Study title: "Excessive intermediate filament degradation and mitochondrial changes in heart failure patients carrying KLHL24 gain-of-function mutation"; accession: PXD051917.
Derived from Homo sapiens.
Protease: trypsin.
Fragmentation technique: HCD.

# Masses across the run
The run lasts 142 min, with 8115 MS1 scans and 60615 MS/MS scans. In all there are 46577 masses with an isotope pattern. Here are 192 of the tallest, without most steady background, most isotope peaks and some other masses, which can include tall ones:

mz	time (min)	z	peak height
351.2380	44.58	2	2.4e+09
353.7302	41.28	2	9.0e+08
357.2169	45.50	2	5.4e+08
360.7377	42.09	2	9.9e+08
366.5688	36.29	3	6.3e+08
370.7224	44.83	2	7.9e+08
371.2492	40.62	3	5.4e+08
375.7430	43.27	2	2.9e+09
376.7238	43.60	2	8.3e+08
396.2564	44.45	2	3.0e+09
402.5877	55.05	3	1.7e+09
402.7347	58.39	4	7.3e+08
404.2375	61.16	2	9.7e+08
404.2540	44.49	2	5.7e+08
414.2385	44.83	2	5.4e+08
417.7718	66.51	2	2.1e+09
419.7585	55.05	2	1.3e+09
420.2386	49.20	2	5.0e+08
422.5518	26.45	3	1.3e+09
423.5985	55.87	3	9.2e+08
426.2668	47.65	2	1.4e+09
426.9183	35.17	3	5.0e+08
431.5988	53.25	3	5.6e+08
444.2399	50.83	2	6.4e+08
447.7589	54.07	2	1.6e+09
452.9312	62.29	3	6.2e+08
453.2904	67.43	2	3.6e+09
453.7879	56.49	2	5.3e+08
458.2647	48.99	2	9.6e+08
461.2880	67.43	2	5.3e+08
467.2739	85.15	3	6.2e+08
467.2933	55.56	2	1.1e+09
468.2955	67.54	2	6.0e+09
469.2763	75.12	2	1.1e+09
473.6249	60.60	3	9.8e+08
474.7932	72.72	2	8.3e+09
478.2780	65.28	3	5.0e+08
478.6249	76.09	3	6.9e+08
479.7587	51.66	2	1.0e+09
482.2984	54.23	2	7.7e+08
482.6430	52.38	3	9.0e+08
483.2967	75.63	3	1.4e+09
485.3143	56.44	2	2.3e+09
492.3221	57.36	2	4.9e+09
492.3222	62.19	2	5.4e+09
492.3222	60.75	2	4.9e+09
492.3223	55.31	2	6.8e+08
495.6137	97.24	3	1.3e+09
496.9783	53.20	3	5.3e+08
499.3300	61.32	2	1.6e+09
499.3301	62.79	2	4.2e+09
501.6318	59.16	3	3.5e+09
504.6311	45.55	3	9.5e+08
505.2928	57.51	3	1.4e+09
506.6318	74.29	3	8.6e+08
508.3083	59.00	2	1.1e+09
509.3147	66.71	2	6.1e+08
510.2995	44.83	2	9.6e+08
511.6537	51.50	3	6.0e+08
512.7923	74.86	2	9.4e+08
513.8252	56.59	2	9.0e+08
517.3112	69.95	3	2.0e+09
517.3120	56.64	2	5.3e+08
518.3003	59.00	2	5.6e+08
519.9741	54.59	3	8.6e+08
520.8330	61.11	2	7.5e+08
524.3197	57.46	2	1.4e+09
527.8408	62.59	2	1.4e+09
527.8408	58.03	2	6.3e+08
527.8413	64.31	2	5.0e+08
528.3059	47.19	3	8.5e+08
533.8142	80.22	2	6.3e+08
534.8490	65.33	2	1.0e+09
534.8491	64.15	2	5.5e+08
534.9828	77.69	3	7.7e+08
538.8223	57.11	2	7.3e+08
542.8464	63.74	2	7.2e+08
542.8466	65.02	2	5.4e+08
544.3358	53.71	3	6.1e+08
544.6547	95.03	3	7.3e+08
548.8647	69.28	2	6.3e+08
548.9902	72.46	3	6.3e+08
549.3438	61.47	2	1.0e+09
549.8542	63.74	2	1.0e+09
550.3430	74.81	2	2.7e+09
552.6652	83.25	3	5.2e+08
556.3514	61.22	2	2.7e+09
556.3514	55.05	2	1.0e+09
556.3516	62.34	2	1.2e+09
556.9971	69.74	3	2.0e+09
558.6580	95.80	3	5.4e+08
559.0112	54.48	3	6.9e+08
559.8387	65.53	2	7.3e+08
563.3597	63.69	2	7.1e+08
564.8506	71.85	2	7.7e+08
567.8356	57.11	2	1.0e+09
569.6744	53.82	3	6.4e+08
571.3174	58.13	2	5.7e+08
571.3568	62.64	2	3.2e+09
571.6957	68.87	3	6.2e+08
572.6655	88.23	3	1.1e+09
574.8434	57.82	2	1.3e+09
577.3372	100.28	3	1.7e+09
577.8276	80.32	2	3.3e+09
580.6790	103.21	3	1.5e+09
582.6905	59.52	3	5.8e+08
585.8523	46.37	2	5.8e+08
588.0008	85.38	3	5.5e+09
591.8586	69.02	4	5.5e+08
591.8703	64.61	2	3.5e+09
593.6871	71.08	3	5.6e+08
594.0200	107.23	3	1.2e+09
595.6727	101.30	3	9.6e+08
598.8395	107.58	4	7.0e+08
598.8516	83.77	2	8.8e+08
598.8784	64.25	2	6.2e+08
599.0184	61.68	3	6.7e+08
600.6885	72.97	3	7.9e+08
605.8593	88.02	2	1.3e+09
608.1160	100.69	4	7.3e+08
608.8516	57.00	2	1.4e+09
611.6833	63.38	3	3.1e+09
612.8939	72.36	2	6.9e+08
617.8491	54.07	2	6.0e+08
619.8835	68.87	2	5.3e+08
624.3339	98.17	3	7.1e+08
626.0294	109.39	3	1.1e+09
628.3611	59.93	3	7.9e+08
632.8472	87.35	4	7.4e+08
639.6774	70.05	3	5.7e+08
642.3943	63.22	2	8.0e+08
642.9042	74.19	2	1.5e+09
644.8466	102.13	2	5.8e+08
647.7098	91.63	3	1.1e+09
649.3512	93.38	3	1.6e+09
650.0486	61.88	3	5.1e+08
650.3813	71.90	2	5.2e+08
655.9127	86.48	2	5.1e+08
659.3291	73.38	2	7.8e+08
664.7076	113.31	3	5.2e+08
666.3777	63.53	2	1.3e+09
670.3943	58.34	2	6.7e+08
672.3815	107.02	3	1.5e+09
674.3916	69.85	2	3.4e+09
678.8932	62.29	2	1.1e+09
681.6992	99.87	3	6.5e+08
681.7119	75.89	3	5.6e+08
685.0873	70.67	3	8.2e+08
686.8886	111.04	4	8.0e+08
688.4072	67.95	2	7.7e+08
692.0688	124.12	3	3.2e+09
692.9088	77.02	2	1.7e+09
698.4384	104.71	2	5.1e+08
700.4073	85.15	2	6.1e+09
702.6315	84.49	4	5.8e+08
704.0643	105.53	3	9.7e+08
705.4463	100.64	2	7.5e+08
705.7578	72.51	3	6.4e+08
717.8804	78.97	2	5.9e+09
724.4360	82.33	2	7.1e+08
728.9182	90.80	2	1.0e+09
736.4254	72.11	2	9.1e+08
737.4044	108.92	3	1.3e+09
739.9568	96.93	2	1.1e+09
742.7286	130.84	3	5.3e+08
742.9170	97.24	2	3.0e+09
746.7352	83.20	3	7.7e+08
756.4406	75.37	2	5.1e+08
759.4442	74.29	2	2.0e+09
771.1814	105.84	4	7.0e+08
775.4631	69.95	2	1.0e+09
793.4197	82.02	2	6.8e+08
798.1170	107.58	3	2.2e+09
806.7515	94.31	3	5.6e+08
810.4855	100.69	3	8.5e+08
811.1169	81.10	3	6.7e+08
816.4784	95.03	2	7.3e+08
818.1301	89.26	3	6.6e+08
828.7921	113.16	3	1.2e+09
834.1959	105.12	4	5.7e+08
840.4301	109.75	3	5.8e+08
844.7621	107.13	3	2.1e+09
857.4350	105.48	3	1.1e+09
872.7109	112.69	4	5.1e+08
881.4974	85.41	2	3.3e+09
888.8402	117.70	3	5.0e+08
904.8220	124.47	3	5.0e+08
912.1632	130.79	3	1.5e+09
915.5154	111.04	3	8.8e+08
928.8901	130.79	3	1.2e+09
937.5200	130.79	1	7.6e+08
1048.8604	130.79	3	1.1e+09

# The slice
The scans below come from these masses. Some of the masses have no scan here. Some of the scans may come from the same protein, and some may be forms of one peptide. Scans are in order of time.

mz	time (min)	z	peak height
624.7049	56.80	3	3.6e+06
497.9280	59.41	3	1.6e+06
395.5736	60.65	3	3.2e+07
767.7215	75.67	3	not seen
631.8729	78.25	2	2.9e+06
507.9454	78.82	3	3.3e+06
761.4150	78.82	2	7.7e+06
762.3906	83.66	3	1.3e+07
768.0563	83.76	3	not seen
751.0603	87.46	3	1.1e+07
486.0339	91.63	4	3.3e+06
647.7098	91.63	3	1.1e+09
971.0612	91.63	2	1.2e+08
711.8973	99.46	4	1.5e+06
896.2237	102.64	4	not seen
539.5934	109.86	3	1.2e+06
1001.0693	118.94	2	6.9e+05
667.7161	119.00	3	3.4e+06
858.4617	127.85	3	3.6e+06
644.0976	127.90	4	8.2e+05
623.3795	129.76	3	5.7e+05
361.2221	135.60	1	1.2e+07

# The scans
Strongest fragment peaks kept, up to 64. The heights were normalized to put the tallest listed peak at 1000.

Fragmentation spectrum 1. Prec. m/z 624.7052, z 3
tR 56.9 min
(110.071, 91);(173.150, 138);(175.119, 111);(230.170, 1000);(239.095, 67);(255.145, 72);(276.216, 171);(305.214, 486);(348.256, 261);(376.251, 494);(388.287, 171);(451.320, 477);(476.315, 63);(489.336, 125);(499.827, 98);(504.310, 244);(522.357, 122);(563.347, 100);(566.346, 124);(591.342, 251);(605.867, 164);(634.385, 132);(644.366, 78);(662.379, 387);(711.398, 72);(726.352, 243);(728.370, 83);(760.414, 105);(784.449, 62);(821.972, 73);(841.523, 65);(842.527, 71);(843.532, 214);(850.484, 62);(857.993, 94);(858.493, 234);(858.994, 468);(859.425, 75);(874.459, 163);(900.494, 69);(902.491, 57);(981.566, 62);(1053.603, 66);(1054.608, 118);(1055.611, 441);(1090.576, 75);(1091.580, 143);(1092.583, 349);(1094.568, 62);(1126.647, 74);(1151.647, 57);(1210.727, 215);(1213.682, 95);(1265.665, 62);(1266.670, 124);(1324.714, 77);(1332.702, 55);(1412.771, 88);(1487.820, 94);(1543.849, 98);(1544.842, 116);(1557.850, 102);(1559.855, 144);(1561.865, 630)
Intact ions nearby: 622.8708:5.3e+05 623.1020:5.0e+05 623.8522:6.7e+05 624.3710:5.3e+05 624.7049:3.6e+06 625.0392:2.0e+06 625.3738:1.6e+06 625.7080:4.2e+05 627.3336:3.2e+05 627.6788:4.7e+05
Leading candidate: [+304.2071]-AQSAPDK[+304.2071]DK[+304.2071] (confidence 0.99)
Assignments: 376.251 is b1, 305.214 is tag ion, 451.320 is y1, 662.379 is b4, 348.256 is a1, 591.342 is b3, 504.310 is b2, 1210.727 is y5, 605.867 is y5^2, 874.459 is b6, 634.385 is a4, 566.346 is y2, 760.414 is PDK[+304.2071]D internal, 563.347 is a3, 499.827 is y3^2, 644.366 is b4-H2O, 711.398 is b8^2, 476.315 is a2

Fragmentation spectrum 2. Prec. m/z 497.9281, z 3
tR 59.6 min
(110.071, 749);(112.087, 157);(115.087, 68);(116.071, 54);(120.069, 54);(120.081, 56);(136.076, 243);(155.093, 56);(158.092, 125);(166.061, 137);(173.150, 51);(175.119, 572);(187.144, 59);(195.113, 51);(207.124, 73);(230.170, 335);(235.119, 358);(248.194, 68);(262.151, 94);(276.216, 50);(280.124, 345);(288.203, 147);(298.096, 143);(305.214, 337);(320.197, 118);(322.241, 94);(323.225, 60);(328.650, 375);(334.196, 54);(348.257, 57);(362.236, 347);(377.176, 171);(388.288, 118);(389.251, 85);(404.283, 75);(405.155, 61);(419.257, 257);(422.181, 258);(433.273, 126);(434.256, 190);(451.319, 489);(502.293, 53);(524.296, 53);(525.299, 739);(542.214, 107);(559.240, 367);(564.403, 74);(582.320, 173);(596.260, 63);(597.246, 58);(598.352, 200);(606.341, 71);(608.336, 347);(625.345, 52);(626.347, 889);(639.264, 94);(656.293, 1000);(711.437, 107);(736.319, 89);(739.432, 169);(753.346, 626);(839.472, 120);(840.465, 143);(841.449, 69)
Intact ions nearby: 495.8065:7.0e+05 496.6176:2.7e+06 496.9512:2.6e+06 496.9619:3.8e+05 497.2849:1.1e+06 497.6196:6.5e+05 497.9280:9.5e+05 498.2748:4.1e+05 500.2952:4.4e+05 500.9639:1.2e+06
Leading candidate: [+304.2071]-GYTLPPHC[+57.0215]SR (confidence 0.99)
Assignments: 656.293 is y5, 626.347 is b3, 110.071 is immonium H, 525.299 is b2, 753.346 is y6, 175.119 is y1, 328.650 is y5^2, 559.240 is y4, 235.119 is PH internal, 362.236 is b1, 608.336 is b3-H2O, 280.124 is y4^2, 305.214 is tag ion, 422.181 is y3, 136.076 is immonium Y, 598.352 is a3, 377.176 is y6^2, 739.432 is b4, 112.087 is immonium R-NH3, 298.096 is HC[+57.0215] internal, 158.092 is y1-NH3, 711.437 is a4, 542.214 is y4-NH3, 639.264 is y5-NH3, 262.151 is y2, 736.319 is y6-NH3, 207.124 is PH-CO internal, 405.155 is y3-NH3, 195.113 is PP internal

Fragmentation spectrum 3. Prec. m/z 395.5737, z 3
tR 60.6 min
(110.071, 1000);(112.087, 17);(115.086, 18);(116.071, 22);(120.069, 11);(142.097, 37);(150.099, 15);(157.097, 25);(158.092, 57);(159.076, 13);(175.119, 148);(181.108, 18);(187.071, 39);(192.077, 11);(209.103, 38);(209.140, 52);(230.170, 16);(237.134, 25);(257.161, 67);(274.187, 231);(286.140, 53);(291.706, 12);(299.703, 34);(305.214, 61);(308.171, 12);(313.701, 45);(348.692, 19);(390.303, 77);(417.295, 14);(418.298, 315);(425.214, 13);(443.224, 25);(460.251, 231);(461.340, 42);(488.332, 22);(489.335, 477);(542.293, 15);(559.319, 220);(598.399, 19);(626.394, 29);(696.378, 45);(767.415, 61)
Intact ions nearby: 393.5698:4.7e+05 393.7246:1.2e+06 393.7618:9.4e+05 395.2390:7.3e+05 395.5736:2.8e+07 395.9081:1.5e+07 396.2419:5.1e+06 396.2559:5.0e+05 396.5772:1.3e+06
Leading candidate: [+304.2071]-LAHVGEVR (confidence 0.99)
Assignments: 110.071 is immonium H, 489.335 is b2, 418.298 is b1, 274.187 is y2, 460.251 is y4, 559.319 is y5, 175.119 is y1, 390.303 is a1, 257.161 is y2-NH3, 305.214 is tag ion, 767.415 is y7, 158.092 is y1-NH3, 286.140 is VGE internal, 209.140 is HV-CO internal, 313.701 is b3^2, 696.378 is y6, 461.340 is a2, 187.071 is GE internal, 209.103 is AH internal, 626.394 is b3, 443.224 is y4-NH3, 157.097 is VG internal, 237.134 is HV internal, 348.692 is y6^2, 598.399 is a3, 181.108 is AH-CO internal, 112.087 is immonium R-NH3, 542.293 is y5-NH3, 159.076 is GE-CO internal, 308.171 is AHV internal

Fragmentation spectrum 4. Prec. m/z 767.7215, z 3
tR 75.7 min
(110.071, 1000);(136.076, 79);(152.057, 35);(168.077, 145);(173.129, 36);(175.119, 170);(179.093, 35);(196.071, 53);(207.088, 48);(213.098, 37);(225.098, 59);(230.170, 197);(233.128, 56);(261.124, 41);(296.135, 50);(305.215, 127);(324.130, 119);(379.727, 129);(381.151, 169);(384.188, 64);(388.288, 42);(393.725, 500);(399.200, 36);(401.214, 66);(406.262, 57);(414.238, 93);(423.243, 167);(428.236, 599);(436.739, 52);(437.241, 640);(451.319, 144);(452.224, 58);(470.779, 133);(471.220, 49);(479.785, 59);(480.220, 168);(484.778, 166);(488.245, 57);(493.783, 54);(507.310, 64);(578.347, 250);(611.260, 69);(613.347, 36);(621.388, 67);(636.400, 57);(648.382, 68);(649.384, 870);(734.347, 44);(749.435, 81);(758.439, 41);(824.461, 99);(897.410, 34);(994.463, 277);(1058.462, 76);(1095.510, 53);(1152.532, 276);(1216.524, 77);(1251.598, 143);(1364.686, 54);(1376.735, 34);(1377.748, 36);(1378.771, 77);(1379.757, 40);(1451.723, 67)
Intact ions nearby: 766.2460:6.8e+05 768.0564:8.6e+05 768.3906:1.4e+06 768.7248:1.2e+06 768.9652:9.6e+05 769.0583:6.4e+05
Leading candidate: [+304.2071]-TTAAHSLVGTPYYM[+15.9949]SPER (confidence 0.99)
Assignments: 110.071 is immonium H, 649.384 is b4, 437.241 is b6^2, 428.236 is b6-H2O^2, 393.725 is b5^2, 994.463 is y8-CH4SO, 1152.532 is y10-CH4SO, 578.347 is b3, 175.119 is y1, 484.778 is b7-H2O^2, 1251.598 is y11-CH4SO, 305.215 is tag ion, 136.076 is immonium Y, 1216.524 is y10, 1058.462 is y8, 621.388 is a4, 1451.723 is y13-CH4SO, 401.214 is y3, 384.188 is y3-NH3, 507.310 is b2, 225.098 is HS internal, 406.262 is b1, 488.245 is y4, 233.128 is PY-CO internal, 1364.686 is y12-CH4SO, 493.783 is b7^2, 1095.510 is y9-CH4SO, 296.135 is AHS internal, 471.220 is y4-NH3, 207.088 is HS-H2O internal, 734.347 is y6-CH4SO, 261.124 is PY internal, 613.347 is b10-H2O^2, 897.410 is y7-CH4SO

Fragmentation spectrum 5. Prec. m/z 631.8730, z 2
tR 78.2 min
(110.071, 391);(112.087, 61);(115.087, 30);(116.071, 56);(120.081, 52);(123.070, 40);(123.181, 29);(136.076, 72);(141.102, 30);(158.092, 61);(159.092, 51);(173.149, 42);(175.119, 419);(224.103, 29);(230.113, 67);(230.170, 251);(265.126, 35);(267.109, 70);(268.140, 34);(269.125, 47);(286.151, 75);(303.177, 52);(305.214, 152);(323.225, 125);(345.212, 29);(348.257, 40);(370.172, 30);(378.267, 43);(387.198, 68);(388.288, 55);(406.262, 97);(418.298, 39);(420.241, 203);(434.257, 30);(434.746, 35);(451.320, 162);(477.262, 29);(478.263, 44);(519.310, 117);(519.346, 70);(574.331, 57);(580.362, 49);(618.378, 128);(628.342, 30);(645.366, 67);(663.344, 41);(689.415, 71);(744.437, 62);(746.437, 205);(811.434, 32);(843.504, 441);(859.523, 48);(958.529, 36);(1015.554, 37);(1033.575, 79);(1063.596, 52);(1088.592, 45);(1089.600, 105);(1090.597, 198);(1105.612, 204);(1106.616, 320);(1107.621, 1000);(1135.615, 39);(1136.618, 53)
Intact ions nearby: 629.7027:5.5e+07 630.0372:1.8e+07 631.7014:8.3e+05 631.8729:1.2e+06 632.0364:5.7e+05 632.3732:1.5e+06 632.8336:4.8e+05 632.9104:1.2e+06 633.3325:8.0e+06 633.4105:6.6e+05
Leading candidate: [+304.2071]-DVVAGLTQR (confidence 0.99)
Assignments: 843.504 is y8, 175.119 is y1, 746.437 is b5, 420.241 is b1, 305.214 is tag ion, 618.378 is b3, 519.310 is b2, 286.151 is y2-NH3, 689.415 is b4, 387.198 is y3-NH3, 645.366 is y6, 744.437 is y7, 158.092 is y1-NH3, 112.087 is immonium R-NH3, 574.331 is y5, 303.177 is y2, 859.523 is b6, 628.342 is y6-NH3

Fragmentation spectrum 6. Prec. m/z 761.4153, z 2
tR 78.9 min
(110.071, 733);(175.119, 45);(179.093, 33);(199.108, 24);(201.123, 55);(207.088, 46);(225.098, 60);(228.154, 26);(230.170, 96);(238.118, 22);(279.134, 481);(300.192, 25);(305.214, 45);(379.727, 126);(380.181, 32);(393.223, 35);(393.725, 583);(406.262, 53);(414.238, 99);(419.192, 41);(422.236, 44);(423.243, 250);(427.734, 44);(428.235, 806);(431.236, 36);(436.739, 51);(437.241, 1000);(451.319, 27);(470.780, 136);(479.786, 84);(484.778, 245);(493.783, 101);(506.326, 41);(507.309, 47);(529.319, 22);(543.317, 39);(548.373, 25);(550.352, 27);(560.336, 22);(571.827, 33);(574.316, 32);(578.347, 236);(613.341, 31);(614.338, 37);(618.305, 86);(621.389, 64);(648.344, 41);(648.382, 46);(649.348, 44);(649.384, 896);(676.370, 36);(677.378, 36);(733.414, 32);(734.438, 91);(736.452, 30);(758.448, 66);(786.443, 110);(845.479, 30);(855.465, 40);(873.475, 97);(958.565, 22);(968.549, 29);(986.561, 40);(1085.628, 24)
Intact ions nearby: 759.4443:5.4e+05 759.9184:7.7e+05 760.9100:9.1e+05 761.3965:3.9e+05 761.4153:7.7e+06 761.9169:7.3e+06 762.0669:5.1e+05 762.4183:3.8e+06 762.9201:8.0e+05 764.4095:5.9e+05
Relative to scan 4, the neutral mass is about 779.33 Da lighter. Recurring here: that scan's b1, b2, b3, b4, b6^2 and b7^2. Moved by the same mass: that scan's y8 to 279.134 (y2 here).
Leading candidate: [+304.2071]-TTAAHSLVGTPY (confidence 0.99)
Assignments: 437.241 is b6^2, 649.384 is b4, 428.235 is b6-H2O^2, 110.071 is immonium H, 279.134 is y2, 484.778 is b7-H2O^2, 578.347 is b3, 786.443 is b5, 493.783 is b7^2, 873.475 is b6, 758.448 is a5, 621.389 is a4, 225.098 is HS internal, 201.123 is SL internal, 406.262 is b1, 507.309 is b2, 207.088 is HS-H2O internal, 305.214 is tag ion, 419.192 is y4-H2O, 855.465 is b6-H2O, 986.561 is b7, 543.317 is b8^2, 571.827 is b9^2, 380.181 is y3, 613.341 is b10-H2O^2, 845.479 is a6, 968.549 is b7-H2O, 550.352 is a3, 300.192 is SLV internal, 199.108 is TP internal, 1085.628 is b8, 958.565 is a7, 560.336 is b3-H2O

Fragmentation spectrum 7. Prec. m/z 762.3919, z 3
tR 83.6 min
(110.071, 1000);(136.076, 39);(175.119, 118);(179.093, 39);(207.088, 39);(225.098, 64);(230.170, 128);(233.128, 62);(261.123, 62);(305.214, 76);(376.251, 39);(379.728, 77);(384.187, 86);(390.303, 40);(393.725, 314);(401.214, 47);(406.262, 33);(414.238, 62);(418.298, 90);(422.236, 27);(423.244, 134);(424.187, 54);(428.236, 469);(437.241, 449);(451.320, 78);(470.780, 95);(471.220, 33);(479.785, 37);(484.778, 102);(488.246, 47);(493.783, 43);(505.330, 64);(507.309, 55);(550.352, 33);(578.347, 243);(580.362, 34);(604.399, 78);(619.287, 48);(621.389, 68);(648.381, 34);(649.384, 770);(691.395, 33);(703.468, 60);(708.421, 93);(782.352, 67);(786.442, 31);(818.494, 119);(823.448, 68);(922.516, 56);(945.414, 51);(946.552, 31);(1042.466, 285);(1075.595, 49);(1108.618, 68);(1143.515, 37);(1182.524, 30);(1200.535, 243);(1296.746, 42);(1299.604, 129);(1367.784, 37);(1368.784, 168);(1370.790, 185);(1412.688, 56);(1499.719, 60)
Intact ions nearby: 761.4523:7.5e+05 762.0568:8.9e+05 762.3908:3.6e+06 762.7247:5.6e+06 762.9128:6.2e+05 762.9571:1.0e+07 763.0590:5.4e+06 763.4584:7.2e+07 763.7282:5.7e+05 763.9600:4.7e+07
Compared with scan 4, the neutral mass is about 15.99 Da lighter. The peaks in common include that scan's b3, b4, b5^2, b6^2, b7^2, y1, y3 and y4. Shifted by that mass: scan 4's y8 to 1042.466, y10 to 1200.535.
Leading candidate: [+304.2071]-TTAAHSLVGTPYYMSPER (confidence 0.99)
Assignments: 110.071 is immonium H, 649.384 is b4, 428.236 is b6-H2O^2, 437.241 is b6^2, 393.725 is b5^2, 1042.466 is y8, 578.347 is b3, 1200.535 is y10, 1299.604 is y11, 175.119 is y1, 484.778 is b7-H2O^2, 384.187 is y3-NH3, 305.214 is tag ion, 621.389 is a4, 782.352 is y6, 225.098 is HS internal, 233.128 is PY-CO internal, 261.123 is PY internal, 1499.719 is y13, 1412.688 is y12, 507.309 is b2, 424.187 is PYY internal, 945.414 is y7, 619.287 is y5, 401.214 is y3, 488.246 is y4, 493.783 is b7^2, 207.088 is HS-H2O internal, 136.076 is immonium Y, 1143.515 is y9, 471.220 is y4-NH3, 550.352 is a3, 406.262 is b1, 786.442 is b5, 1182.524 is y10-H2O

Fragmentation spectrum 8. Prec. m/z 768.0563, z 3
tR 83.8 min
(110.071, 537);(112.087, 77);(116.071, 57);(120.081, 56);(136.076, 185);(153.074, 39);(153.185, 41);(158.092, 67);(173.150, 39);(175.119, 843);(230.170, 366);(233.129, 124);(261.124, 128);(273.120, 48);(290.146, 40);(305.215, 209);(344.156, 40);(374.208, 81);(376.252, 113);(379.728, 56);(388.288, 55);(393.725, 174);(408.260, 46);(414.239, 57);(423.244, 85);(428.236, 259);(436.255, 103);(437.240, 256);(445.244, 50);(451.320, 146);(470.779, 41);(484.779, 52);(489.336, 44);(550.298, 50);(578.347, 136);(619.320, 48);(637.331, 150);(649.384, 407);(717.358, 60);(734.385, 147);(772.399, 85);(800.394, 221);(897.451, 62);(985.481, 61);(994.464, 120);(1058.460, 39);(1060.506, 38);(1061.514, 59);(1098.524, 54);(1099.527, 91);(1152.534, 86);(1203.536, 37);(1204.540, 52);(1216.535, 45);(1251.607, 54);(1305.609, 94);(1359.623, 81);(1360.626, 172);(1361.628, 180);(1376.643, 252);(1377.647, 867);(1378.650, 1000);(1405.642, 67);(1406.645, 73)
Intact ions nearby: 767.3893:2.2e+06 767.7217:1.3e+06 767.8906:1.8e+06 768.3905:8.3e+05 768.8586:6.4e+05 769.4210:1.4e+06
Leading candidate: [+304.2071]-TTAAHSLVGTPYYM[+15.9949]SPER picked at isotope +1 (confidence 0.55); else anything else (confidence 0.45)
Assignments: 175.119 is y1, 110.071 is immonium H, 649.384 is b4, 428.236 is b6-H2O^2, 437.240 is b6^2, 305.215 is tag ion, 136.076 is immonium Y, 393.725 is b5^2, 578.347 is b3, 994.464 is y8-CH4SO, 1152.534 is y10-CH4SO, 112.087 is immonium R-NH3, 158.092 is y1-NH3, 1251.607 is y11-CH4SO, 484.779 is b7-H2O^2, 1216.535 is y10, 1058.460 is y8

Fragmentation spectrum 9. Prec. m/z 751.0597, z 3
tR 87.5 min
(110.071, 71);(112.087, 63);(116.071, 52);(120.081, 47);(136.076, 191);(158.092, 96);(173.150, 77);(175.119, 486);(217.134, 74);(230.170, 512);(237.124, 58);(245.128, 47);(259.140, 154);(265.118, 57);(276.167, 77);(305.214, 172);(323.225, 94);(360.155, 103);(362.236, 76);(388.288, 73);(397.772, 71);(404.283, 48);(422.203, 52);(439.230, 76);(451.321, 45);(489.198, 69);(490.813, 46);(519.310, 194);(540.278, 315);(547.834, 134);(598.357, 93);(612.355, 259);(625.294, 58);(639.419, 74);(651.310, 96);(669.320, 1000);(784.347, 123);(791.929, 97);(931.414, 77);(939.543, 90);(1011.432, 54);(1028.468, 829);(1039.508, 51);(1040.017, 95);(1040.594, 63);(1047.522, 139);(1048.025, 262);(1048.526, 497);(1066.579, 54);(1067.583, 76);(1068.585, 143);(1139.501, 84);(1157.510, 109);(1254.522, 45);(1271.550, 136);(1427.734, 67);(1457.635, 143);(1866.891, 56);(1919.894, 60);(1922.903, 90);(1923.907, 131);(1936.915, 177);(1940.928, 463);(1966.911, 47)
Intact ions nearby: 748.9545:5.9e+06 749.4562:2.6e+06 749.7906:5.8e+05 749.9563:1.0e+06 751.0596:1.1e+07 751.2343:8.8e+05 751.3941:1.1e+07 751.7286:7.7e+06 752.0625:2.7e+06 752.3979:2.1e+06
Leading candidate: [+304.2071]-GK[+304.2071]WNEPFDETYTR (confidence 0.99)
Assignments: 669.320 is y5, 1028.468 is y8, 175.119 is y1, 540.278 is y4, 612.355 is b5^2, 136.076 is immonium Y, 305.214 is tag ion, 259.140 is y2-NH3, 1457.635 is y11, 1271.550 is y10, 547.834 is b4^2, 784.347 is y6, 1157.510 is y9, 360.155 is PFD internal, 791.929 is b8^2, 651.310 is y5-H2O, 158.092 is y1-NH3, 1139.501 is y9-H2O, 276.167 is y2, 931.414 is y7, 362.236 is b1, 439.230 is y3, 217.134 is PF-CO internal, 397.772 is b2^2, 489.198 is EPFD internal, 112.087 is immonium R-NH3, 237.124 is TY-CO internal, 265.118 is TY internal, 1011.432 is y8-NH3, 422.203 is y3-NH3, 245.128 is PF internal, 120.081 is immonium F, 490.813 is b3^2, 1254.522 is y10-NH3

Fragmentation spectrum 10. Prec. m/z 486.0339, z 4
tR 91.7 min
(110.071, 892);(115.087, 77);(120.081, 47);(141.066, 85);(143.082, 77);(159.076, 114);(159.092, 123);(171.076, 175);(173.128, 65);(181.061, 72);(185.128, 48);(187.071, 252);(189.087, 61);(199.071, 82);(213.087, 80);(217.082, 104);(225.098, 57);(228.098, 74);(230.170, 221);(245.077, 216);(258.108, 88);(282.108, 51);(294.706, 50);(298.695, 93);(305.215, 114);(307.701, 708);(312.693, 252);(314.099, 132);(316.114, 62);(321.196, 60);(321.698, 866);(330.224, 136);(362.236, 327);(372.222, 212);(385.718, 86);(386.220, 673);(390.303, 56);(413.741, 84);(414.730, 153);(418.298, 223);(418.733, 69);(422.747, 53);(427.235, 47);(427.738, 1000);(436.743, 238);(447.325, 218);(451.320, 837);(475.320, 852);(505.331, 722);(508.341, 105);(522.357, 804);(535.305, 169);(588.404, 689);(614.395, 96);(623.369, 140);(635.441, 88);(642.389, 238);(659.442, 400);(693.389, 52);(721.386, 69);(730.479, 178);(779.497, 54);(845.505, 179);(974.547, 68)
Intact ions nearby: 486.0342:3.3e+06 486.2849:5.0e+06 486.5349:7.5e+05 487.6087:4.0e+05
Leading candidate: [+304.2071]-GILAADESTGSIAK[+304.2071] (confidence 0.99)
Assignments: 475.320 is b2, 451.320 is y1, 522.357 is y2, 505.331 is y2-NH3, 588.404 is b3, 659.442 is b4, 362.236 is b1, 447.325 is a2, 845.505 is b6, 730.479 is b5, 305.215 is tag ion, 258.108 is AAD internal, 635.441 is y3, 974.547 is b7, 316.114 is ADE internal, 779.497 is y5

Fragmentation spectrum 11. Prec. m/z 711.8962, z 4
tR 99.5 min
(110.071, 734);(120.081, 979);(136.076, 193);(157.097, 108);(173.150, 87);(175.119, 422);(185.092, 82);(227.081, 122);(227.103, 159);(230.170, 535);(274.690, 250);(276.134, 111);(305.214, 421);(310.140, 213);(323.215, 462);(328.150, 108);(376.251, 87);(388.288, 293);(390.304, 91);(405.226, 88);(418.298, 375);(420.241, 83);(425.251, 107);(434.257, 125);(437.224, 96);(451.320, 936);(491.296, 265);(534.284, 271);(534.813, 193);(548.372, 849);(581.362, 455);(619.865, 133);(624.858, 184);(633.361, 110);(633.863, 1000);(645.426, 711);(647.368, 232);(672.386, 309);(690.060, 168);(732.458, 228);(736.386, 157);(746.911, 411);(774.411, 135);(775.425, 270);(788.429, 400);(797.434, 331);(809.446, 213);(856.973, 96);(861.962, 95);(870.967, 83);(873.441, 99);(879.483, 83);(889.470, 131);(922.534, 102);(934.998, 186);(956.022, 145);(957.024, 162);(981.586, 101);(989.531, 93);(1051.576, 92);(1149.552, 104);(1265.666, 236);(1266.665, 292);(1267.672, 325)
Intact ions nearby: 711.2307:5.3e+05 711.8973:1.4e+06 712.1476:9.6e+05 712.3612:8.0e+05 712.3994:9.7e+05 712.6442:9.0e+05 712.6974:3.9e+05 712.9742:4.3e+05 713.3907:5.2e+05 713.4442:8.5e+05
Leading candidate: [+304.2071]-EK[+304.2071]DSPTPETFQMLSPPK[+304.2071] (confidence 0.99)
Assignments: 633.863 is b6^2, 120.081 is immonium F, 451.320 is y1, 548.372 is y2, 645.426 is y3, 323.215 is y3^2, 305.214 is tag ion, 746.911 is b8^2, 788.429 is b9-H2O^2, 797.434 is b9^2, 491.296 is b3^2, 274.690 is y2^2, 732.458 is y4, 310.140 is TPE-H2O internal, 534.813 is b4^2, 934.998 is b11^2, 624.858 is b6-H2O^2, 227.103 is PE internal, 434.257 is b1, 276.134 is FQ internal, 328.150 is TPE internal, 157.097 is SP-CO internal, 981.586 is b3, 861.962 is b10-H2O^2, 870.967 is b10^2, 185.092 is SP internal

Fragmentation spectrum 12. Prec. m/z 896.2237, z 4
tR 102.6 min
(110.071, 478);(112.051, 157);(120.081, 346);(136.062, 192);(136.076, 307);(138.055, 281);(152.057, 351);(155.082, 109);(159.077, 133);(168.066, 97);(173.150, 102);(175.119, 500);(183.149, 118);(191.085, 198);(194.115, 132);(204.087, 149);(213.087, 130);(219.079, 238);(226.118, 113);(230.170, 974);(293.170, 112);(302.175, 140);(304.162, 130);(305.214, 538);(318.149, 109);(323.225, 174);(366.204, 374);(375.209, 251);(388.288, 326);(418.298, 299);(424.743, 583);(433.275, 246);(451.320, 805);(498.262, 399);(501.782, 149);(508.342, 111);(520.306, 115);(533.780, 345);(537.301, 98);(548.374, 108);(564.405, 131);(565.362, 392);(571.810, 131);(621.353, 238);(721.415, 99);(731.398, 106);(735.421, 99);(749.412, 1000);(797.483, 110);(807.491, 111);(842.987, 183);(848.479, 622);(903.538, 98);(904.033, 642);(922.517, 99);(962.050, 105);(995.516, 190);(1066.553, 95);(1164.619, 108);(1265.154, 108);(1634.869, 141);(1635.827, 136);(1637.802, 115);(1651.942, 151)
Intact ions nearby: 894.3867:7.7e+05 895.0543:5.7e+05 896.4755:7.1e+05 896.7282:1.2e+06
Leading candidate: [+304.2071]-QSTQVM[+15.9949]AASMSAFDPLK[+304.2071]NQDEINK[+304.2071] (confidence 0.99)
Assignments: 749.412 is b4, 451.320 is y1, 904.033 is y10^2, 848.479 is b5, 305.214 is tag ion, 565.362 is y2, 120.081 is immonium F, 433.275 is b1, 621.353 is b3, 995.516 is b6, 520.306 is b2, 807.491 is y4, 318.149 is VM[+15.9949]A internal, 1164.619 is y7, 731.398 is b4-H2O, 721.415 is a4, 922.517 is y5, 1066.553 is b7

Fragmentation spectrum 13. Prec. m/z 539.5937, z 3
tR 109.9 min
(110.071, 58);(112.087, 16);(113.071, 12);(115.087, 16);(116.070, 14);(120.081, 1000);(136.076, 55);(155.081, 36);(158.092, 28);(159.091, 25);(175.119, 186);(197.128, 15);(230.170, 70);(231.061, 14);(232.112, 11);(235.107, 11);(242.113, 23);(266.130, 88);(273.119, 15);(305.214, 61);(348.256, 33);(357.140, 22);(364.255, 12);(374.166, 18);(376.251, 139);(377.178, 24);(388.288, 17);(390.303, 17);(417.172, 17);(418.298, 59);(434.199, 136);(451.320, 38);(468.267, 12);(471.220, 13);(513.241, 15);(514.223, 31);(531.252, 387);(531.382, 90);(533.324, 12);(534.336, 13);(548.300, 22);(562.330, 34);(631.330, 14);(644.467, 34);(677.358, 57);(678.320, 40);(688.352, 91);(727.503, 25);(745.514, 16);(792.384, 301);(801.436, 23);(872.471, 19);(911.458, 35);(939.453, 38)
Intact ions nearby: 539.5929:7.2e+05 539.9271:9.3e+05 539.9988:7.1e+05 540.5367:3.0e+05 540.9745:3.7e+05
Leading candidate: [+304.2071]-AWDDFFPGSDR (confidence 0.99)
Assignments: 120.081 is immonium F, 531.252 is y5, 792.384 is b4, 175.119 is y1, 376.251 is b1, 434.199 is y4, 266.130 is y5^2, 305.214 is tag ion, 677.358 is b3, 678.320 is y6, 939.453 is b5, 155.081 is PG internal, 911.458 is a5, 562.330 is b2, 348.256 is a1, 514.223 is y5-NH3, 158.092 is y1-NH3, 159.091 is immonium W, 377.178 is y3, 242.113 is PGS internal, 357.140 is PGSD internal, 417.172 is y4-NH3, 112.087 is immonium R-NH3, 513.241 is y5-H2O, 273.119 is y2-NH3, 231.061 is DD internal, 534.336 is a2

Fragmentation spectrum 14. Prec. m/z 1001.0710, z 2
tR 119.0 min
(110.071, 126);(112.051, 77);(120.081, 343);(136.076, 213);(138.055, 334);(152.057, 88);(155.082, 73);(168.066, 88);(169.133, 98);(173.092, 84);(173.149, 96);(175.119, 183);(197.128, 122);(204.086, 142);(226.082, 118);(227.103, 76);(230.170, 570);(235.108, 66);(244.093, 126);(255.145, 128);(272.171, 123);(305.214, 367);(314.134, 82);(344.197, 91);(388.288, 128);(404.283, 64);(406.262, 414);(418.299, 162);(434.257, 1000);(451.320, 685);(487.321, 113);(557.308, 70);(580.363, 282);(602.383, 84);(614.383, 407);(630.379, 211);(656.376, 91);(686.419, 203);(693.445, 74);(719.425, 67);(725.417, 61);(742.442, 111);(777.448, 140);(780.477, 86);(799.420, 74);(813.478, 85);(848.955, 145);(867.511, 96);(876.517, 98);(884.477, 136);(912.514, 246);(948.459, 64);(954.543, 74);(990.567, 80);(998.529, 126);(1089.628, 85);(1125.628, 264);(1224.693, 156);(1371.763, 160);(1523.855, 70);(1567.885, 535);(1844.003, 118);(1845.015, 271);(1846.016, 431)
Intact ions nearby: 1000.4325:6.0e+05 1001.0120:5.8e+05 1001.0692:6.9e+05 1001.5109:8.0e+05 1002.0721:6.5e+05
Leading candidate: [+304.2071]-EPVFVGGVPESLLTPR (confidence 0.99)
Assignments: 434.257 is b1, 1567.885 is y15, 406.262 is a1, 305.214 is tag ion, 120.081 is immonium F, 1125.628 is y11, 912.514 is y8, 630.379 is b3, 686.419 is y6, 175.119 is y1, 1371.763 is y13, 1224.693 is y12, 777.448 is b4, 255.145 is y2-NH3, 272.171 is y2, 876.517 is b5, 344.197 is PVF internal, 1089.628 is b8, 602.383 is a3, 314.134 is PES internal, 990.567 is b7, 557.308 is PVFVGG internal

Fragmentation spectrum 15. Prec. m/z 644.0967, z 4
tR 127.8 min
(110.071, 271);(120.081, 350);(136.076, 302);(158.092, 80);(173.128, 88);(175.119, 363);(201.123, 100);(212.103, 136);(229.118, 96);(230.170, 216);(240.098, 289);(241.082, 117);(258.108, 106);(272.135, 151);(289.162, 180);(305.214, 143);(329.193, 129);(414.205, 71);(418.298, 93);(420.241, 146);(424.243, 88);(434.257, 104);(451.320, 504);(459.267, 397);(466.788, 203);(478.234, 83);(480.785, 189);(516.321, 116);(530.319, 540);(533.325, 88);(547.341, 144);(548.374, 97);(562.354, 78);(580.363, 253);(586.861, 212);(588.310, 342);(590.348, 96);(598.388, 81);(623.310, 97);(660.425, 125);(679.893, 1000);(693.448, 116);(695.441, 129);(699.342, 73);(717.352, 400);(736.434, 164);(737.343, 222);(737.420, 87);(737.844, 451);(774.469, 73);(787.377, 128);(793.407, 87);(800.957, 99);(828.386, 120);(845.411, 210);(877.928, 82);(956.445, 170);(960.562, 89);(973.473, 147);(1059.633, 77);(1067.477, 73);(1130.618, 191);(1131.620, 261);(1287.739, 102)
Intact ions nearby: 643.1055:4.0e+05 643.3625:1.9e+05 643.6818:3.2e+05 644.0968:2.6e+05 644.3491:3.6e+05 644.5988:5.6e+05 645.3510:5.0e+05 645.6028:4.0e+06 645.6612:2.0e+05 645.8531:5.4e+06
Leading candidate: [+304.2071]-RTPMGIVLDALEQQEEGINR (confidence 0.99)
Assignments: 679.893 is b10^2, 530.319 is b7^2, 717.352 is y6, 459.267 is y4, 175.119 is y1, 588.310 is y5, 240.098 is EQ-H2O internal, 586.861 is b8^2, 845.411 is y7, 480.785 is b6^2, 289.162 is y2, 956.445 is y8-NH3, 736.434 is b11^2, 272.135 is y2-NH3, 973.473 is y8, 305.214 is tag ion, 828.386 is y7-NH3, 258.108 is EQ internal, 1287.739 is b9, 201.123 is LD-CO internal, 800.957 is b12^2, 229.118 is LD internal, 960.562 is b6, 424.243 is b5^2, 478.234 is y8-H2O^2, 158.092 is y1-NH3, 1059.633 is b7, 699.342 is y6-H2O, 414.205 is y7-H2O^2

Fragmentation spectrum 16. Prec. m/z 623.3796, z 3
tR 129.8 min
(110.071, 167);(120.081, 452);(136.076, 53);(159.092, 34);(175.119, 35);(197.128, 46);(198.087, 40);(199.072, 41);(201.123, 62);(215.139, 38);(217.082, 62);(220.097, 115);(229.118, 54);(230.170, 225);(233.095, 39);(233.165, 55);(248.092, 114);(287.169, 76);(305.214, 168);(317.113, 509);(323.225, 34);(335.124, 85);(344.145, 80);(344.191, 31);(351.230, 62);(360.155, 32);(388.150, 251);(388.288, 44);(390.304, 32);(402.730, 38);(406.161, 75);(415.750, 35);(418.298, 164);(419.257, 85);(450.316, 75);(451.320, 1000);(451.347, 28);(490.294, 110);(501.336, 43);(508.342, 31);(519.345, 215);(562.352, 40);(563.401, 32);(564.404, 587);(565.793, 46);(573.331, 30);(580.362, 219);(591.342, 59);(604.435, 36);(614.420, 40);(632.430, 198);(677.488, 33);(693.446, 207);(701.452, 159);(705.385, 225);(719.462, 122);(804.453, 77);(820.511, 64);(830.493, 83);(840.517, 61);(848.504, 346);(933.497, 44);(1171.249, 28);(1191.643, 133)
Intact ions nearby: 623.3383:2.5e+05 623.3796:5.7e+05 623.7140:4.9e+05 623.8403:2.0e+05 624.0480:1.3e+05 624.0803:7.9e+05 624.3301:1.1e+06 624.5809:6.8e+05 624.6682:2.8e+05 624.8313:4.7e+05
Leading candidate: [+304.2071]-LTLSELDDIIK[+304.2071] (confidence 0.99)
Assignments: 451.320 is y1, 564.404 is y2, 848.504 is b5, 519.345 is b2, 632.430 is b3, 305.214 is tag ion, 418.298 is b1, 701.452 is b4-H2O, 1191.643 is b8, 719.462 is b4, 830.493 is b5-H2O, 344.145 is LDD internal, 820.511 is a5, 217.082 is SE internal, 201.123 is LS internal, 229.118 is LD internal, 197.128 is TL-H2O internal, 501.336 is b2-H2O, 199.072 is SE-H2O internal, 614.420 is b3-H2O, 215.139 is TL internal, 604.435 is a3, 677.488 is y3, 390.304 is a1

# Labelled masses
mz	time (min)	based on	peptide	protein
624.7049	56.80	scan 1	[+304.2071]-AQSAPDK[+304.2071]DK[+304.2071]	ARHGEF11
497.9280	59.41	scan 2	[+304.2071]-GYTLPPHC[+57.0215]SR	CKM
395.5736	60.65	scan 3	[+304.2071]-LAHVGEVR	SERPINB9
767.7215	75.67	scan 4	[+304.2071]-TTAAHSLVGTPYYM[+15.9949]SPER	NEK7 (or a close relative)
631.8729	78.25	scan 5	[+304.2071]-DVVAGLTQR	ARHGEF11
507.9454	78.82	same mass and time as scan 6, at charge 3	[+304.2071]-TTAAHSLVGTPY	NEK7 (or a close relative)
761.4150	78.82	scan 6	[+304.2071]-TTAAHSLVGTPY	NEK7 (or a close relative)
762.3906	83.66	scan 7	[+304.2071]-TTAAHSLVGTPYYMSPER	NEK7 (or a close relative)
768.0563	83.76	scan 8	[+304.2071]-TTAAHSLVGTPYYM[+15.9949]SPER picked at isotope +1 (uncertain)	NEK7 (or a close relative), if the peptide is right
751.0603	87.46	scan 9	[+304.2071]-GK[+304.2071]WNEPFDETYTR	SERPINB9
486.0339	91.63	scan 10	[+304.2071]-GILAADESTGSIAK[+304.2071]	ALDOA
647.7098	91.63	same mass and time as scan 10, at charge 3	[+304.2071]-GILAADESTGSIAK[+304.2071]	ALDOA
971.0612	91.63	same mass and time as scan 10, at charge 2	[+304.2071]-GILAADESTGSIAK[+304.2071]	ALDOA
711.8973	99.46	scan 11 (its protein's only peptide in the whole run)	[+304.2071]-EK[+304.2071]DSPTPETFQMLSPPK[+304.2071]	PLOD2 (or a close relative) (rests on one peptide)
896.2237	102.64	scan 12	[+304.2071]-QSTQVM[+15.9949]AASMSAFDPLK[+304.2071]NQDEINK[+304.2071]	TFG
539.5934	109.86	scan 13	[+304.2071]-AWDDFFPGSDR	ARL6IP5
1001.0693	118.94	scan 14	[+304.2071]-EPVFVGGVPESLLTPR	LAMA4
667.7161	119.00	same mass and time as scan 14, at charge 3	[+304.2071]-EPVFVGGVPESLLTPR	LAMA4
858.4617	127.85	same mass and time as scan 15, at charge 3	[+304.2071]-RTPMGIVLDALEQQEEGINR	ARL6IP5
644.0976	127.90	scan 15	[+304.2071]-RTPMGIVLDALEQQEEGINR	ARL6IP5
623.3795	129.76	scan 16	[+304.2071]-LTLSELDDIIK[+304.2071]	LAMA4
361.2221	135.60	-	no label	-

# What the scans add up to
- Scans 1 and 5: 2 peptides of Rho guanine nucleotide exchange factor 11 (ARHGEF11, O15085). These scans cover residues 499-507 and 723-731 of its 1522 residues.
- Scans 3 and 9: 2 peptides of Serpin B9 (SERPINB9, P50453). These scans cover residues 169-181 and 206-213 of its 376 residues.
- Scans 4, 6 and 7: 2 peptides of Serine/threonine-protein kinase Nek7 (NEK7, Q8TDX7). These scans cover residues 190-207 of its 302 residues. Each could also come from a close relative. Scan 8 may belong here too.
- Scans 13 and 15: 2 peptides of PRA1 family protein 3 (ARL6IP5, O75915). These scans cover residues 10-20 and 159-178 of its 188 residues.
- Scans 14 and 16: 2 peptides of Laminin subunit alpha-4 (LAMA4, Q16363). These scans cover residues 546-556 and 1767-1782 of its 1823 residues.